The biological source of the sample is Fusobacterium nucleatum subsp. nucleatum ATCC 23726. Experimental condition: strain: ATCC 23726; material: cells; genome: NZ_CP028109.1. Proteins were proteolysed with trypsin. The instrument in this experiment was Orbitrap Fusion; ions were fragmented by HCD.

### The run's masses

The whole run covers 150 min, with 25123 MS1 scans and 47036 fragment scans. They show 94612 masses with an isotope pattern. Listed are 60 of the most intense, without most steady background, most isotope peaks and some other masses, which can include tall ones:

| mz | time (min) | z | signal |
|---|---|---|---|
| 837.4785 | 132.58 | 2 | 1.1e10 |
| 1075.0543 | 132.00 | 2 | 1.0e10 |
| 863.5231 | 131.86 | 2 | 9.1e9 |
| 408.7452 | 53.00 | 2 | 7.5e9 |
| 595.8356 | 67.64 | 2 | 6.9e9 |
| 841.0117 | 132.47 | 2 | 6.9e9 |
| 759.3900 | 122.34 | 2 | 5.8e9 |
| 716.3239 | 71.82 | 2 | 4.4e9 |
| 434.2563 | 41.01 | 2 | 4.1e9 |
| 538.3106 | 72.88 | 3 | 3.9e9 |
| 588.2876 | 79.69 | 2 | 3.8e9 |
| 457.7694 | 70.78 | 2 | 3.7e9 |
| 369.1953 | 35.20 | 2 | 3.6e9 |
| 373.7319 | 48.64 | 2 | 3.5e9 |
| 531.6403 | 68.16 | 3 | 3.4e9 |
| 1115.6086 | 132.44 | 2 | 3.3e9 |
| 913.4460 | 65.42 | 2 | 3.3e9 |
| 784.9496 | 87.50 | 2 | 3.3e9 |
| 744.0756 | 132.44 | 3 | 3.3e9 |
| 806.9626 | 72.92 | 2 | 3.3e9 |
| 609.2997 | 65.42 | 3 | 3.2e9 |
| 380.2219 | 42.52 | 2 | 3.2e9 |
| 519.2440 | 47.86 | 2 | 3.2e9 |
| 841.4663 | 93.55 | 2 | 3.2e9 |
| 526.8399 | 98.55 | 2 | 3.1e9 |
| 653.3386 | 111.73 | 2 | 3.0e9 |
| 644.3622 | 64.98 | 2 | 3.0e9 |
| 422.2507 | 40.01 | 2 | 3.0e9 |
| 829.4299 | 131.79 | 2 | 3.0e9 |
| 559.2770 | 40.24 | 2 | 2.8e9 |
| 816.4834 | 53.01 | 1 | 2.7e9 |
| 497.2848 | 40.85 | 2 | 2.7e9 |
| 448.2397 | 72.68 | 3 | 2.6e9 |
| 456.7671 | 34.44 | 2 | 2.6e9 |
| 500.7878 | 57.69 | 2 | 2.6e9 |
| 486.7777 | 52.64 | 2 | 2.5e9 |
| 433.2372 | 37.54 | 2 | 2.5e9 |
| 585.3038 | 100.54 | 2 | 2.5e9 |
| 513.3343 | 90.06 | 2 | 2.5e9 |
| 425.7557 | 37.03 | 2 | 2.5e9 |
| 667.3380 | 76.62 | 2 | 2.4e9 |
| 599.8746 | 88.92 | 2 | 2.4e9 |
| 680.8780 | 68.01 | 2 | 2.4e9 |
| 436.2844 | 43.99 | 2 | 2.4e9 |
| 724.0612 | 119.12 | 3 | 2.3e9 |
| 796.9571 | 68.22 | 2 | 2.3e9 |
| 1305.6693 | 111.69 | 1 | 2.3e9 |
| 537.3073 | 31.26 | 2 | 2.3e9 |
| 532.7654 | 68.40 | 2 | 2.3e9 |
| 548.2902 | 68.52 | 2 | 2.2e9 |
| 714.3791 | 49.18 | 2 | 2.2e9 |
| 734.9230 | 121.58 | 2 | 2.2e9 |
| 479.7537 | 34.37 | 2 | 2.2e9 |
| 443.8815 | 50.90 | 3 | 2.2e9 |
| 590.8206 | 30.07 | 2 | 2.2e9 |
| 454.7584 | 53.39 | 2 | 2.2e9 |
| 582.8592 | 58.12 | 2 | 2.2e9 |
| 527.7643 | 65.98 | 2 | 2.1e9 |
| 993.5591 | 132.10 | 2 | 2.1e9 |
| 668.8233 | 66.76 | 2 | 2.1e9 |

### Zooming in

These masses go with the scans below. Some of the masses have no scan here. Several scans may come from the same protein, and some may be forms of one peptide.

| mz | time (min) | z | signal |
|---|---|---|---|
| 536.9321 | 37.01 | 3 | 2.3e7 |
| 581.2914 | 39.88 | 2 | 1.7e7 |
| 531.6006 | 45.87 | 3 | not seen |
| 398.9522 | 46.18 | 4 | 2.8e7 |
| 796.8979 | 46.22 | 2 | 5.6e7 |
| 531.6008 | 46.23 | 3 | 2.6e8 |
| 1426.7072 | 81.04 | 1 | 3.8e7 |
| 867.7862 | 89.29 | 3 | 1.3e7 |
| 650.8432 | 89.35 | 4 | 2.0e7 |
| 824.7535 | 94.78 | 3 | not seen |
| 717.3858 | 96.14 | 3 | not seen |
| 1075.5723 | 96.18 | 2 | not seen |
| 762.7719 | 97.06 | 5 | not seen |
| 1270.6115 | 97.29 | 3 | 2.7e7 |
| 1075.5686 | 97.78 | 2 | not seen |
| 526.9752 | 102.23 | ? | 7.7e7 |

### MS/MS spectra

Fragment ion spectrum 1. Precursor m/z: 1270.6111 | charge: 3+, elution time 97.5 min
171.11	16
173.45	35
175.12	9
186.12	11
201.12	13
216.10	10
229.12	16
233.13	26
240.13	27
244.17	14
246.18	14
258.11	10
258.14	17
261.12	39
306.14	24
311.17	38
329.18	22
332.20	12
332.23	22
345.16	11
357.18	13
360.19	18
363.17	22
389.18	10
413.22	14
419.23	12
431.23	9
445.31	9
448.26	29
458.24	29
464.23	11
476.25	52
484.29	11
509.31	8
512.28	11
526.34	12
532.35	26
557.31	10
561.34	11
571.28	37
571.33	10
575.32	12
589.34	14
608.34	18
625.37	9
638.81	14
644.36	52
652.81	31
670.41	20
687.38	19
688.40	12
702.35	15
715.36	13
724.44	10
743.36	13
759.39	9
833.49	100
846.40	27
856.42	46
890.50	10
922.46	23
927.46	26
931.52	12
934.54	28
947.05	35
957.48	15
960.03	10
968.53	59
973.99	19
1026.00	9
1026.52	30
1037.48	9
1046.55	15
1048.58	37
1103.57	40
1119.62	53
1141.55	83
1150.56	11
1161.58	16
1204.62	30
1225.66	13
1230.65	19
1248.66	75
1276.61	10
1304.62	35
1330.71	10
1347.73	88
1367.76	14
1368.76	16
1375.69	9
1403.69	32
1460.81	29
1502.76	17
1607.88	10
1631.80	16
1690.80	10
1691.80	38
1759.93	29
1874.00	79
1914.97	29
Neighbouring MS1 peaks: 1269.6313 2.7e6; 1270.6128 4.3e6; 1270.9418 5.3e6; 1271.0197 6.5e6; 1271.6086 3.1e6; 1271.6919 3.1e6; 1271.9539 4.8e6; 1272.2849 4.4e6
Candidate: VIRDEAGDAVDYVVEQPYVPFGNN[Deamidated]DDRTDELAVK
Certainty: highly likely, 85%
Could also be: other - less likely, 15%
From: Formate acetyltransferase (pflB, D5RDZ7)
Assigned peaks: 246.18 y2, 931.52 y8, 1046.55 y9, 1161.58 y10, 1276.61 y11, 638.81 y11(2+), 1691.80 y15, 846.40 y15(2+), 1026.00 y18(2+), 484.29 b4, 856.42 b8, 927.46 b9, 464.23 b9(2+), 1026.52 b10, 1141.55 b11, 571.28 b11(2+), 1304.62 b12, 652.81 b12(2+), 1403.69 b13, 702.35 b13(2+), 1502.76 b14, 1631.80 b15, 743.36 b14-NH3(2+), 1375.69 a13, 258.11 int. EAG, 357.18 int. VEQ, 360.19 int. PYV, 389.18 int. QPY

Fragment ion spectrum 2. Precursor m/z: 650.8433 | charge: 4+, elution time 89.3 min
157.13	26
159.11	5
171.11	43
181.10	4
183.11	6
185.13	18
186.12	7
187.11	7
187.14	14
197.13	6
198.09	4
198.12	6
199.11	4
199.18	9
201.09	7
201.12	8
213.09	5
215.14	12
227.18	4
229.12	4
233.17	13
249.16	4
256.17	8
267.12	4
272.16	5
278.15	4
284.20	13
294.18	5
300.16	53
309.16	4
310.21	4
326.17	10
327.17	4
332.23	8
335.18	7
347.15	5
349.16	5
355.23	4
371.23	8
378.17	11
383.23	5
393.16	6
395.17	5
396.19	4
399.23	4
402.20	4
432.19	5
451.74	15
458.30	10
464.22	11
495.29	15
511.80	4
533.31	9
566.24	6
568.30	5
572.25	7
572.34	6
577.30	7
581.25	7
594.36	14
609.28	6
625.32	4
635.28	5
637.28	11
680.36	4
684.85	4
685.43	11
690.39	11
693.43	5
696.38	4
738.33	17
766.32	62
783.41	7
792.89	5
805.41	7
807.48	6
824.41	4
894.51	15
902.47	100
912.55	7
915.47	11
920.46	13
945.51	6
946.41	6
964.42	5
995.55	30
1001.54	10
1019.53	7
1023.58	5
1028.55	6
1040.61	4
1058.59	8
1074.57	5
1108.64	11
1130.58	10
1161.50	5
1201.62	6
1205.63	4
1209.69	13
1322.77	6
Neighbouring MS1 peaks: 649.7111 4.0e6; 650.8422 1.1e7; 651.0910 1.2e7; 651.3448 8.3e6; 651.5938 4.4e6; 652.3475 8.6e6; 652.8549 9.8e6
Candidate: MYRDAEPTQSVLTITSNVVYGKK
Certainty: almost certain, 99%
Could also be: none
From: Formate acetyltransferase (pflB, D5RDZ7)
Assigned peaks: 332.23 y3, 495.29 y4, 594.36 y5, 693.43 y6, 807.48 y7, 894.51 y8, 995.55 y9, 1108.64 y10, 1209.69 y11, 1322.77 y12, 566.24 b4, 637.28 b5, 766.32 b6, 432.19 b7(2+), 964.42 b8, 946.41 b8-H2O, 1161.50 b10-H2O, 581.25 b10-H2O(2+), 267.12 a2, 609.28 a5, 738.33 a6, 309.16 int. PTQ-H2O, 327.17 int. PTQ, 402.20 int. TSNV
Likely interfering peptide: AIAITDYSVVHSYPAAFK [z=3] - 185.13 b2, 256.17 b3, 294.18 y2, 533.31 y5, 696.38 y6, 783.41 y7, 920.46 y8, 1019.53 y9, 1205.63 y11

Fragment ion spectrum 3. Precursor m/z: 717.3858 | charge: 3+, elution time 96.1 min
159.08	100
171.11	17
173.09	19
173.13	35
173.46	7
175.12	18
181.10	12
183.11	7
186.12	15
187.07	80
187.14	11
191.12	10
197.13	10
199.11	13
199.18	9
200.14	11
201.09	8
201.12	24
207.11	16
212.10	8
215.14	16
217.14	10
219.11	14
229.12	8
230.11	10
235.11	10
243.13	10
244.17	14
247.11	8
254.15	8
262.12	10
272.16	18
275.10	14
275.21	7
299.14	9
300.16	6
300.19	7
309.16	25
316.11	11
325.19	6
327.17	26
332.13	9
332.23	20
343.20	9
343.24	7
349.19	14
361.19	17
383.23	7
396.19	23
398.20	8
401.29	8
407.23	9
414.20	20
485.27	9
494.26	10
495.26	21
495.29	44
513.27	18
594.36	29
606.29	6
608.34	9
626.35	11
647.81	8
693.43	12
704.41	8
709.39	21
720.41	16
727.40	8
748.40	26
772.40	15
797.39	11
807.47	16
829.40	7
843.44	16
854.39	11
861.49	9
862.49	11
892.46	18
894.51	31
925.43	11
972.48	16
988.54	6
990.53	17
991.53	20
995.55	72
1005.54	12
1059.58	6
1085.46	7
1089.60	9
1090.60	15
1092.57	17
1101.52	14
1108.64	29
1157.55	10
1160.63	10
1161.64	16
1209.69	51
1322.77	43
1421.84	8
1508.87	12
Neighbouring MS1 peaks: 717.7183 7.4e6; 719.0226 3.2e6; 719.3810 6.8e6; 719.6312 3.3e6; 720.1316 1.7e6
Relative to scan 2, the neutral mass is about 450.21 Da lighter. The peaks in common include scan 2's y5, y6, y7, y8, y9, y10, y11 and y12. Moved by the same mass: that scan's b5 to 187.07 (b2 here), b6 to 316.11 (b3 here).
Candidate: DAEPTQSVLTITSNVVYGKK
Certainty: almost certain, 99%
Could also be: none
From: Formate acetyltransferase (pflB, D5RDZ7)
Assigned peaks: 275.21 y2, 332.23 y3, 495.29 y4, 594.36 y5, 693.43 y6, 807.47 y7, 894.51 y8, 995.55 y9, 1108.64 y10, 1209.69 y11, 1322.77 y12, 1421.84 y13, 1508.87 y14, 187.07 b2, 316.11 b3, 159.08 a2, 300.19 int. SVL, 309.16 int. PTQ-H2O, 327.17 int. PTQ, 349.19 int. YGK, 414.20 int. PTQS, 513.27 int. PTQSV, 626.35 int. PTQSVL

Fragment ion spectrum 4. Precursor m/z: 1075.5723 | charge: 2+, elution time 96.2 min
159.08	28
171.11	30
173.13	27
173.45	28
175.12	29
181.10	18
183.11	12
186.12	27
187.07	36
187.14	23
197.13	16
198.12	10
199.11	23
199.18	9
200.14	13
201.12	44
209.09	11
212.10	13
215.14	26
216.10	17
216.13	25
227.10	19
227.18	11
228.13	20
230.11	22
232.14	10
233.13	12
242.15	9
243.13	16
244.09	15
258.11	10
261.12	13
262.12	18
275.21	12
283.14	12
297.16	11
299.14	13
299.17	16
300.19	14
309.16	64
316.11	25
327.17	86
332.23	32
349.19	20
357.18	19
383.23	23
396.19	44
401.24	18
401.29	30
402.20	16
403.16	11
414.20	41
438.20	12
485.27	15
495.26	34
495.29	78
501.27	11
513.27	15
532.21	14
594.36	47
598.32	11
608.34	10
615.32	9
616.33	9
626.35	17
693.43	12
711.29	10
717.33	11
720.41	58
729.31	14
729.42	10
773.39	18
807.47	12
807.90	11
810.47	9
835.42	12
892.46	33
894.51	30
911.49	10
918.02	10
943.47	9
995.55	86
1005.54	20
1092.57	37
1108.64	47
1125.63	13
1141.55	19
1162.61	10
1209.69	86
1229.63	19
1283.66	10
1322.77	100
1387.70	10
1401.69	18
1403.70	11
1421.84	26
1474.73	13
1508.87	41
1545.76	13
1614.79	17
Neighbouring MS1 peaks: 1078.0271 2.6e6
Same neutral mass as scan 3, in a different charge state and at about the same time. The peaks in common include that scan's y7, y8, y9, y10, y11, y12, y13 and y14.
Candidate: DAEPTQSVLTITSNVVYGKK
Certainty: almost certain, 99%
Could also be: none
From: Formate acetyltransferase (pflB, D5RDZ7)
Assigned peaks: 275.21 y2, 332.23 y3, 495.29 y4, 594.36 y5, 693.43 y6, 807.47 y7, 894.51 y8, 995.55 y9, 1108.64 y10, 1209.69 y11, 1322.77 y12, 1421.84 y13, 1508.87 y14, 918.02 y17(2+), 187.07 b2, 316.11 b3, 729.31 b7, 711.29 b7-H2O, 159.08 a2, 300.19 int. SVL, 309.16 int. PTQ-H2O, 327.17 int. PTQ, 349.19 int. YGK, 401.24 int. SVLT, 402.20 int. TSNV, 414.20 int. PTQS, 513.27 int. PTQSV, 626.35 int. PTQSVL

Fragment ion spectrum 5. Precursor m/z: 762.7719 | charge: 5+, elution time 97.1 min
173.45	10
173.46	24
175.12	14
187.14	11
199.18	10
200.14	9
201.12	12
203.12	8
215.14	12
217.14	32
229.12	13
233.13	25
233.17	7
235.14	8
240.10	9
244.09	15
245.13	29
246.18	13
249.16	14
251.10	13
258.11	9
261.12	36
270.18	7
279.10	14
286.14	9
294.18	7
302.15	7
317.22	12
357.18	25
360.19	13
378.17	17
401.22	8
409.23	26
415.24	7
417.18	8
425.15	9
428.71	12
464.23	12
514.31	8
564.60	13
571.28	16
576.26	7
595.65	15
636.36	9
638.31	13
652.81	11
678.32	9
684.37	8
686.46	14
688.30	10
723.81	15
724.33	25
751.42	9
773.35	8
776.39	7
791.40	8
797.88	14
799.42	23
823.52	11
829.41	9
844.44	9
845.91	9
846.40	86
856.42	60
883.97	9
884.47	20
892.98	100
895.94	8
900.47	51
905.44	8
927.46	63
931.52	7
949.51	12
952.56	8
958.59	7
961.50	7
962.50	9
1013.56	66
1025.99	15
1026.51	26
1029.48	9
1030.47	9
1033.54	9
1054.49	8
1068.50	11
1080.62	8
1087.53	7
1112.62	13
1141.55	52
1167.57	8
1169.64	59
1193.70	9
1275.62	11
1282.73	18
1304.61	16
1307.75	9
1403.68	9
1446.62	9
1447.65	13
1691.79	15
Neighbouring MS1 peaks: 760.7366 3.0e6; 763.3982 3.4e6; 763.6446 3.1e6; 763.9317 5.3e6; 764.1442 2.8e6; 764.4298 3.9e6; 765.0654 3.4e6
The same neutral mass as scan 1, in a different charge state and at about the same time. A modification may sit on another residue here, which would move the fragments between the two sites. The peaks in common include scan 1's b12, b12(2+), b13, y2, y8, y15, y15(2+) and y18(2+).
Candidate: VIRDEAGDAVDYVVEQPYVPFGN[Deamidated]NDDRTDELAVK
Certainty: highly likely, 90%
Could also be: none
From: Formate acetyltransferase (pflB, D5RDZ7)
Assigned peaks: 246.18 y2, 317.22 y3, 931.52 y8, 1275.62 y11, 638.31 y11(2+), 724.33 y13(2+), 797.88 y14(2+), 1691.79 y15, 846.40 y15(2+), 564.60 y15(3+), 895.94 y16(2+), 1025.99 y18(2+), 684.37 b6, 856.42 b8, 428.71 b8(2+), 927.46 b9, 464.23 b9(2+), 1141.55 b11, 571.28 b11(2+), 1304.61 b12, 652.81 b12(2+), 1403.68 b13, 240.10 int. EAG-H2O, 244.09 int. AGD, 258.11 int. EAG, 286.14 int. DAV, 302.15 int. PFG, 357.18 int. VEQ, 360.19 int. PYV, 378.17 int. VDY, 401.22 int. VPFG, 417.18 int. PFGN[Deamidated]

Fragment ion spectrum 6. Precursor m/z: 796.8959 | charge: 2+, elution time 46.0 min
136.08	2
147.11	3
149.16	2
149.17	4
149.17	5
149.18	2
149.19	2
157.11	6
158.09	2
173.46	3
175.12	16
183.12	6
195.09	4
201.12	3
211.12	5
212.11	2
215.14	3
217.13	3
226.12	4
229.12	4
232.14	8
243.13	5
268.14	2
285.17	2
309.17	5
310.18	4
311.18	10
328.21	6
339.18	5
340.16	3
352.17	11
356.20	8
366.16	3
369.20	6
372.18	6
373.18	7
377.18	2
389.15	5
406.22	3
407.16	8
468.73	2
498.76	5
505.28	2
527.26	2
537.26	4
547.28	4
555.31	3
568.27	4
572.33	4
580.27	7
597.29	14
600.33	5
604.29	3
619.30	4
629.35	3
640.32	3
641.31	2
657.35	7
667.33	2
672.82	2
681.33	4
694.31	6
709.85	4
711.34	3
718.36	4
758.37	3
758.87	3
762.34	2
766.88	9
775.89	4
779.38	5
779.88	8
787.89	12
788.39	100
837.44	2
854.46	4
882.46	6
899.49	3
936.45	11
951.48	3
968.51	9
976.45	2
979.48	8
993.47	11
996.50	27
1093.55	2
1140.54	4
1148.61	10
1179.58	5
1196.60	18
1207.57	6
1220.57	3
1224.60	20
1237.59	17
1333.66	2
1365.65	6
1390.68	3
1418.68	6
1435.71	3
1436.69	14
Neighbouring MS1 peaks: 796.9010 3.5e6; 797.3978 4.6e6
Candidate: RAGAPFGPGANPMHGR
Certainty: almost certain, 99%
Could also be: none
From: Formate acetyltransferase (pflB, D5RDZ7)
Assigned peaks: 175.12 y1, 232.14 y2, 369.20 y3, 597.29 y5, 711.34 y6, 936.45 y9, 468.73 y9(2+), 993.47 y10, 1140.54 y11, 1237.59 y12, 619.30 y12(2+), 1365.65 y14, 1436.69 y15, 285.17 b3, 356.20 b4, 600.33 b6, 657.35 b7, 406.22 b9(2+), 882.46 b10, 996.50 b11, 498.76 b11(2+), 1093.55 b12, 547.28 b12(2+), 1224.60 b13, 681.33 b14(2+), 1418.68 b15, 709.85 b15(2+), 157.11 y1-H2O, 158.09 y1-NH3, 352.17 y3-NH3, 580.27 y5-NH3, 694.31 y6-NH3, 976.45 y10-NH3, 1220.57 y12-NH3, 211.12 b2-NH3, 268.14 b3-NH3, 339.18 b4-NH3, 640.32 b7-NH3, 979.48 b11-NH3, 1207.57 b13-NH3, 604.29 b13-NH3(2+), 672.82 b14-NH3(2+), 328.21 a4, 572.33 a6, 629.35 a7, 854.46 a10, 968.51 a11, 1196.60 a13, 1390.68 a15, 787.89 p-H2O(2+), 788.39 p-NH3(2+), 195.09 int. HG, 226.12 int. GAP, 340.16 int. PGAN, 366.16 int. PMH, 527.26 int. PFGPGA

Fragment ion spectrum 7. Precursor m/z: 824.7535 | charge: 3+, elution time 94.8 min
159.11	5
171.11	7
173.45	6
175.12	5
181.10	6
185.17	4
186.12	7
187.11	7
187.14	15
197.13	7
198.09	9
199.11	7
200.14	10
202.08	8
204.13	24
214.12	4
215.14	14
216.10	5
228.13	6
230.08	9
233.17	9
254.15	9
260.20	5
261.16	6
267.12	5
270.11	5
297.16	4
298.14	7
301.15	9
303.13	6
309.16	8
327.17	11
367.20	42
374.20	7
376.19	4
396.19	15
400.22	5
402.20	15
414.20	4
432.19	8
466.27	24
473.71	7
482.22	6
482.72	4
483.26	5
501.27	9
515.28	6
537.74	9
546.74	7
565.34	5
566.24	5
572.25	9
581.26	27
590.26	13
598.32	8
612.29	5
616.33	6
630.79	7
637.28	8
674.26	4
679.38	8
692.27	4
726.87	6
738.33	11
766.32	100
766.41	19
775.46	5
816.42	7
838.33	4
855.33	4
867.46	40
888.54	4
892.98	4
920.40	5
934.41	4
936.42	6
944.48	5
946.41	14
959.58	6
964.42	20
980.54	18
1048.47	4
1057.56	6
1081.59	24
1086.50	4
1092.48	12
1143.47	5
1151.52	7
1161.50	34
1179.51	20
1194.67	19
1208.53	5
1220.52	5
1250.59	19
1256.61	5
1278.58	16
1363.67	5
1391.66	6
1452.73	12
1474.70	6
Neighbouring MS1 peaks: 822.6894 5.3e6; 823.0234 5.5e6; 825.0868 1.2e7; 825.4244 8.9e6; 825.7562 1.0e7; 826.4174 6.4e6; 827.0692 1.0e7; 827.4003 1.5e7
Compared with scan 2, this peptide measures about 128.11 Da lighter. Shared peaks include scan 2's b4, b5, b6, b7(2+) and b8. Moved by the same mass: that scan's y4 to 367.20 (y3 here), y5 to 466.27 (y4 here), y6 to 565.34 (y5 here), y7 to 679.38 (y6 here), y8 to 766.41 (y7 here).
Candidate: MYRDAEPTQSVLTITSNVVYGK
Certainty: almost certain, 99%
Could also be: none
From: Formate acetyltransferase (pflB, D5RDZ7)
Assigned peaks: 204.13 y2, 367.20 y3, 466.27 y4, 565.34 y5, 679.38 y6, 766.41 y7, 867.46 y8, 980.54 y9, 1081.59 y10, 1194.67 y11, 566.24 b4, 637.28 b5, 766.32 b6, 432.19 b7(2+), 964.42 b8, 482.72 b8(2+), 1092.48 b9, 546.74 b9(2+), 1179.51 b10, 590.26 b10(2+), 1278.58 b11, 1391.66 b12, 186.12 y2-H2O, 187.11 y2-NH3, 946.41 b8-H2O, 473.71 b8-H2O(2+), 537.74 b9-H2O(2+), 1161.50 b10-H2O, 581.26 b10-H2O(2+), 630.79 b11-H2O(2+), 1474.70 b13-H2O, 267.12 a2, 738.33 a6, 936.42 a8, 1151.52 a10, 1250.59 a11, 1363.67 a12, 171.11 int. PT-CO, 181.10 int. PT-H2O, 187.14 int. LT-CO, 197.13 int. LT-H2O, 198.09 int. QS-H2O, 199.11 int. PT, 202.08 int. SN, 214.12 int. NV, 215.14 int. LT, 216.10 int. QS, 298.14 int. AEP, 301.15 int. SNV, 303.13 int. TSN, 309.16 int. PTQ-H2O, 327.17 int. PTQ, 400.22 int. SNVV, 402.20 int. TSNV, 414.20 int. PTQS

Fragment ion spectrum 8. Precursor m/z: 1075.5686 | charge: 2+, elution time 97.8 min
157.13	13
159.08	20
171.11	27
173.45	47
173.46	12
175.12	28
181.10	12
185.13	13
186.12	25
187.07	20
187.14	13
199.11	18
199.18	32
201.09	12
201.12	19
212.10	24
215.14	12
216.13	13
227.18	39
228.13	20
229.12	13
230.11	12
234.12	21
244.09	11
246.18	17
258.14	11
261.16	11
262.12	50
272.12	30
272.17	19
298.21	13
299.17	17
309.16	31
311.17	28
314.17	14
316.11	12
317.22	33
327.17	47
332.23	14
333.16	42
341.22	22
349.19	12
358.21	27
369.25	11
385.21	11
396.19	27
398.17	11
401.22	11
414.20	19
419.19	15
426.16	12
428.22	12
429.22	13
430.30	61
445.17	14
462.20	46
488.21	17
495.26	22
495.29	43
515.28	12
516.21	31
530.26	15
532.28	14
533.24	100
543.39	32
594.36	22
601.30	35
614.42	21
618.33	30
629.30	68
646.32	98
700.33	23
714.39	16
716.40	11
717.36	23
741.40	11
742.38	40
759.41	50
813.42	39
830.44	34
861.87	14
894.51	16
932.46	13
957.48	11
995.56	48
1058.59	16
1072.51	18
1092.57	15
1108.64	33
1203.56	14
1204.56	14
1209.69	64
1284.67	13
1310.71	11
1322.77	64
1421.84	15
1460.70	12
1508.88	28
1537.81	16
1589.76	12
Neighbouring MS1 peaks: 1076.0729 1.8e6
Same precursor as scan 4, but 2 min later. Shared peaks include that scan's y5, y8, y9, y10, y11, y12, y13 and y14.
Candidate: DAEPTQSVLTITSNVVYGKK
Certainty: almost certain, 99%
Could also be: none
From: Formate acetyltransferase (pflB, D5RDZ7)
Assigned peaks: 332.23 y3, 495.29 y4, 594.36 y5, 894.51 y8, 995.56 y9, 1108.64 y10, 1209.69 y11, 1322.77 y12, 1421.84 y13, 1508.88 y14, 187.07 b2, 316.11 b3, 159.08 a2

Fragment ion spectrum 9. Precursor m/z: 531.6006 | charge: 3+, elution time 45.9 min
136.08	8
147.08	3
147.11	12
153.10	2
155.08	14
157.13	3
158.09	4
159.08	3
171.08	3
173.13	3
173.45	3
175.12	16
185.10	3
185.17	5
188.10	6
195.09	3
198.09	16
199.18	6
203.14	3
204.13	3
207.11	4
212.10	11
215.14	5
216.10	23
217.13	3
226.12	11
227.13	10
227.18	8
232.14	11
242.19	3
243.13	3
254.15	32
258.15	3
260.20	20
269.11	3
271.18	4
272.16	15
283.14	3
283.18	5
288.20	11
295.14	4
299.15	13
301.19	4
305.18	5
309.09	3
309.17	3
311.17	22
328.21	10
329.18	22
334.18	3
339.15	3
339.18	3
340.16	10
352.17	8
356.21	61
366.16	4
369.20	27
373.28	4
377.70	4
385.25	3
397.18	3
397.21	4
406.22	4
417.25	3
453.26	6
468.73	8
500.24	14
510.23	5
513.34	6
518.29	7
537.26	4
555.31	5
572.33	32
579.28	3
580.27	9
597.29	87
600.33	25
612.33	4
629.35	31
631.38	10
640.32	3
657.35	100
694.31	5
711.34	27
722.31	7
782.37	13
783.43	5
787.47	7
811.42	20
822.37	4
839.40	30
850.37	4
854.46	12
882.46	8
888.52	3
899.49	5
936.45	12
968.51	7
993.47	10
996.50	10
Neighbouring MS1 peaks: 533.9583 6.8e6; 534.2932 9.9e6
The same neutral mass as scan 6, in a different charge state and at about the same time. Recurring here: that scan's y1, y2, y3, y5, y6, y9, y9(2+) and y10.
Candidate: RAGAPFGPGANPMHGR
Certainty: almost certain, 99%
Could also be: none
From: Formate acetyltransferase (pflB, D5RDZ7)
Assigned peaks: 175.12 y1, 232.14 y2, 369.20 y3, 185.10 y3(2+), 500.24 y4, 597.29 y5, 299.15 y5(2+), 711.34 y6, 782.37 y7, 839.40 y8, 936.45 y9, 468.73 y9(2+), 993.47 y10, 356.21 b4, 453.26 b5, 227.13 b5(2+), 600.33 b6, 657.35 b7, 329.18 b7(2+), 377.70 b8(2+), 811.42 b9, 406.22 b9(2+), 882.46 b10, 996.50 b11, 158.09 y1-NH3, 352.17 y3-NH3, 580.27 y5-NH3, 694.31 y6-NH3, 822.37 y8-NH3, 339.18 b4-NH3, 640.32 b7-NH3, 397.21 b9-H2O(2+), 328.21 a4, 572.33 a6, 629.35 a7, 783.43 a9, 854.46 a10, 968.51 a11, 155.08 int. GP, 195.09 int. HG, 212.10 int. NP, 226.12 int. GAP, 269.11 int. MH, 283.14 int. ANP, 340.16 int. PGAN, 366.16 int. PMH

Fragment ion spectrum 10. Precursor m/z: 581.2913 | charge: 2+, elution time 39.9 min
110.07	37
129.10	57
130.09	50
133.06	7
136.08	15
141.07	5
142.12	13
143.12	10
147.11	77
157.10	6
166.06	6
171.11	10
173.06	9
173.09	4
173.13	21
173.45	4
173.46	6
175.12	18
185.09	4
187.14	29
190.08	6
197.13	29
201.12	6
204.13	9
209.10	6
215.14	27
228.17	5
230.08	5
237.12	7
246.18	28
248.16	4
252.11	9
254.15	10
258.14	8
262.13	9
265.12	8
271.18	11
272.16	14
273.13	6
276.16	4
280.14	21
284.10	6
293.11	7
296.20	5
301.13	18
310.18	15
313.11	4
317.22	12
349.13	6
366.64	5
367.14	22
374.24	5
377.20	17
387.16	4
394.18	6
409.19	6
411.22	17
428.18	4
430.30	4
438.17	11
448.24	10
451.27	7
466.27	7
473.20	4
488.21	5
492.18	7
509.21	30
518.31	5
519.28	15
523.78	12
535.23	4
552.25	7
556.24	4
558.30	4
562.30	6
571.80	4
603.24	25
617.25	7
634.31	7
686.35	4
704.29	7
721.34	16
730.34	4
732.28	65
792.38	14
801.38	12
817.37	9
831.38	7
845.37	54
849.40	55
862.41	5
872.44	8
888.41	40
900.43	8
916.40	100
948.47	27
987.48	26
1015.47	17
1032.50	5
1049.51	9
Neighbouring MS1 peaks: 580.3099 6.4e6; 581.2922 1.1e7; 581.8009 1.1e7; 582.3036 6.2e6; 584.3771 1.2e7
Candidate: DDRTDELAVK
Certainty: almost certain, 99%
Could also be: none
From: Formate acetyltransferase (pflB, D5RDZ7)
Assigned peaks: 147.11 y1, 246.18 y2, 317.22 y3, 430.30 y4, 466.27 y8(2+), 523.78 y9(2+), 387.16 b3, 488.21 b4, 603.24 b5, 732.28 b6, 366.64 b6(2+), 845.37 b7, 916.40 b8, 1015.47 b9, 129.10 y1-H2O, 130.09 y1-NH3, 228.17 y2-H2O, 704.29 a6, 817.37 a7, 888.41 a8, 987.48 a9

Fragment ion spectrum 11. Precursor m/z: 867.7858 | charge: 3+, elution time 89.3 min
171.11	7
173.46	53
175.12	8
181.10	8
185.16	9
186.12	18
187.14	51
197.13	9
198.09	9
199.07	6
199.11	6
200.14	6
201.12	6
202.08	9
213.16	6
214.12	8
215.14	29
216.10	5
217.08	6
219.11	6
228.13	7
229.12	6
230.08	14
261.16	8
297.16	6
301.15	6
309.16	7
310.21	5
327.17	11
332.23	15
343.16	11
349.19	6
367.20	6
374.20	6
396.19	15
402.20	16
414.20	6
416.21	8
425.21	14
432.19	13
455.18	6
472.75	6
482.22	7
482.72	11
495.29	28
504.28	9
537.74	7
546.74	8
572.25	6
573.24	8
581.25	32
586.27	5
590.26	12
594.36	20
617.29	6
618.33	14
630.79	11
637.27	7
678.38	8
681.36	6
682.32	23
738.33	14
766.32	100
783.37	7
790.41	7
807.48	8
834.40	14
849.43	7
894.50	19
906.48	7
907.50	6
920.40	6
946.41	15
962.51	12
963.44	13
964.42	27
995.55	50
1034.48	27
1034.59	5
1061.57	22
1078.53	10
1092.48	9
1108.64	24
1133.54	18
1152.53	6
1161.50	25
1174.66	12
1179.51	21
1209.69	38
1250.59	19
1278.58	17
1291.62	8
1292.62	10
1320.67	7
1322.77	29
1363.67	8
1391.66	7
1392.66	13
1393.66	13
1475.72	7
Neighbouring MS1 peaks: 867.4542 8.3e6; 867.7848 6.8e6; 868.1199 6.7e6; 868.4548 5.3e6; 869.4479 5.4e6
Candidate: MYRDAEPTQSVLTITSNVVYGKK selected as M+1
Certainty: almost certain, 99%
Could also be: none
From: Formate acetyltransferase (pflB, D5RDZ7)
Assigned peaks: 332.23 y3, 495.29 y4, 594.36 y5, 807.48 y7, 894.50 y8, 995.55 y9, 1108.64 y10, 1209.69 y11, 1322.77 y12, 637.27 b5, 766.32 b6, 432.19 b7(2+), 964.42 b8, 482.72 b8(2+), 1092.48 b9, 546.74 b9(2+), 1179.51 b10, 590.26 b10(2+), 1278.58 b11, 1391.66 b12, 946.41 b8-H2O, 537.74 b9-H2O(2+), 1161.50 b10-H2O, 581.25 b10-H2O(2+), 630.79 b11-H2O(2+), 738.33 a6, 1250.59 a11, 1363.67 a12, 171.11 int. PT-CO, 181.10 int. PT-H2O, 185.16 int. VL-CO, 186.12 int. GK, 187.14 int. LT-CO, 197.13 int. LT-H2O, 198.09 int. QS-H2O, 199.11 int. PT, 202.08 int. SN, 213.16 int. VL, 214.12 int. NV, 215.14 int. LT, 216.10 int. QS, 301.15 int. SNV, 309.16 int. PTQ-H2O, 327.17 int. PTQ, 349.19 int. YGK, 402.20 int. TSNV, 414.20 int. PTQS, 1392.66 b12 iso1, 1393.66 b12 iso2

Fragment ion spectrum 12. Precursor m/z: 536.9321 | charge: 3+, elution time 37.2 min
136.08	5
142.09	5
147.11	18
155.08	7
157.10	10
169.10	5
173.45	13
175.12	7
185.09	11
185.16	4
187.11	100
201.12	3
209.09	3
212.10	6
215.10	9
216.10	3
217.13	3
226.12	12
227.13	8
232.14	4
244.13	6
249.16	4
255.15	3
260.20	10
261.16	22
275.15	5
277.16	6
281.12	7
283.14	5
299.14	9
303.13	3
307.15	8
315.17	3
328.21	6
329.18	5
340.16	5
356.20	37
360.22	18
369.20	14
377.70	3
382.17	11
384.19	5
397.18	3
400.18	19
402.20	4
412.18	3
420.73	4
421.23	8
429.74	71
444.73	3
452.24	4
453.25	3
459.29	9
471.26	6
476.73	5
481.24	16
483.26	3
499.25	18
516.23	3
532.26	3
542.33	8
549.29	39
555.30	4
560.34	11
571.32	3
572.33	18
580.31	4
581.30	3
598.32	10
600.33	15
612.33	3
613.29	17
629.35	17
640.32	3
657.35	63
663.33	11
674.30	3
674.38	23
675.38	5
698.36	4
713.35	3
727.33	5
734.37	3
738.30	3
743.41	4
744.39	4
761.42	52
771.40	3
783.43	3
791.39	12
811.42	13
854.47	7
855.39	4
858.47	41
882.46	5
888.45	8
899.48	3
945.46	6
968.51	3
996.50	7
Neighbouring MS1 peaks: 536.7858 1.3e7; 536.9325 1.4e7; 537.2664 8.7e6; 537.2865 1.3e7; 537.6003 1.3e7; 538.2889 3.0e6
Against scan 9, the neutral mass is about 15.99 Da heavier. The peaks in common include that scan's b7(2+), b8(2+), b9, b10, b11, y1, y2 and y3. Shifted by that mass, divided by the ion's charge: that scan's y4 to 516.23, y5 to 613.29, y5(2+) to 307.15, y6 to 727.33, y8 to 855.39.
Candidate: RAGAPFGPGANPM[Oxidation]HGR
Certainty: almost certain, 99%
Could also be: none
From: Formate acetyltransferase (pflB, D5RDZ7)
Assigned peaks: 175.12 y1, 232.14 y2, 369.20 y3, 516.23 y4, 613.29 y5, 307.15 y5(2+), 727.33 y6, 855.39 y8, 476.73 y9(2+), 356.20 b4, 227.13 b5(2+), 600.33 b6, 657.35 b7, 329.18 b7(2+), 377.70 b8(2+), 811.42 b9, 882.46 b10, 996.50 b11, 452.24 y4-CH4SO, 549.29 y5-CH4SO, 275.15 y5-CH4SO(2+), 663.33 y6-CH4SO, 734.37 y7-CH4SO, 791.39 y8-CH4SO, 888.45 y9-CH4SO, 444.73 y9-CH4SO(2+), 945.46 y10-CH4SO, 640.32 b7-NH3, 328.21 a4, 572.33 a6, 629.35 a7, 783.43 a9, 854.47 a10, 968.51 a11, 212.10 int. GPG, 226.12 int. GAP, 283.14 int. ANP, 340.16 int. PGAN
Likely interfering peptide: DVPSNTVVNK [z=2] - 147.11 y1, 215.10 b2, 261.16 y2, 360.22 y3, 459.29 y4, 560.34 y5, 674.38 y6, 713.35 b7, 761.42 y7, 858.47 y8

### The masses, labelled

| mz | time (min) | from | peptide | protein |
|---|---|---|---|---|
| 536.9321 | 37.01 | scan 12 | RAGAPFGPGANPM[Oxidation]HGR | pflB |
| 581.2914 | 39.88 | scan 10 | DDRTDELAVK | pflB |
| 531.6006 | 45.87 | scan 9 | RAGAPFGPGANPMHGR | pflB |
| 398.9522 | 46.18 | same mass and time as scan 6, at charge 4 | RAGAPFGPGANPMHGR | pflB |
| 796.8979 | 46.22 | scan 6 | RAGAPFGPGANPMHGR | pflB |
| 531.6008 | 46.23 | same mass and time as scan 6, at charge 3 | RAGAPFGPGANPMHGR | pflB |
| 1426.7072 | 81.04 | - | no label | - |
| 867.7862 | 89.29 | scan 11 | MYRDAEPTQSVLTITSNVVYGKK selected as M+1 | pflB |
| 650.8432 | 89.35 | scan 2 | MYRDAEPTQSVLTITSNVVYGKK | pflB |
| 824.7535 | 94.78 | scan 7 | MYRDAEPTQSVLTITSNVVYGK | pflB |
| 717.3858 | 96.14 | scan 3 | DAEPTQSVLTITSNVVYGKK | pflB |
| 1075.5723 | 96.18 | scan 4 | DAEPTQSVLTITSNVVYGKK | pflB |
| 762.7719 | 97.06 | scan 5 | VIRDEAGDAVDYVVEQPYVPFGN[Deamidated]NDDRTDELAVK | pflB |
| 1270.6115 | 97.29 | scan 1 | VIRDEAGDAVDYVVEQPYVPFGNN[Deamidated]DDRTDELAVK | pflB |
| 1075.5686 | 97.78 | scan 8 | DAEPTQSVLTITSNVVYGKK | pflB |
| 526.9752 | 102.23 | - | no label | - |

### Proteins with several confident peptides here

- Scans 1, 2, 3, 4, 5, 6, 7, 8, 9, 10, 11 and 12: 6 peptides of Formate acetyltransferase (pflB, D5RDZ7). These scans cover residues 535-568, 582-604 and 613-628 of its 743 residues.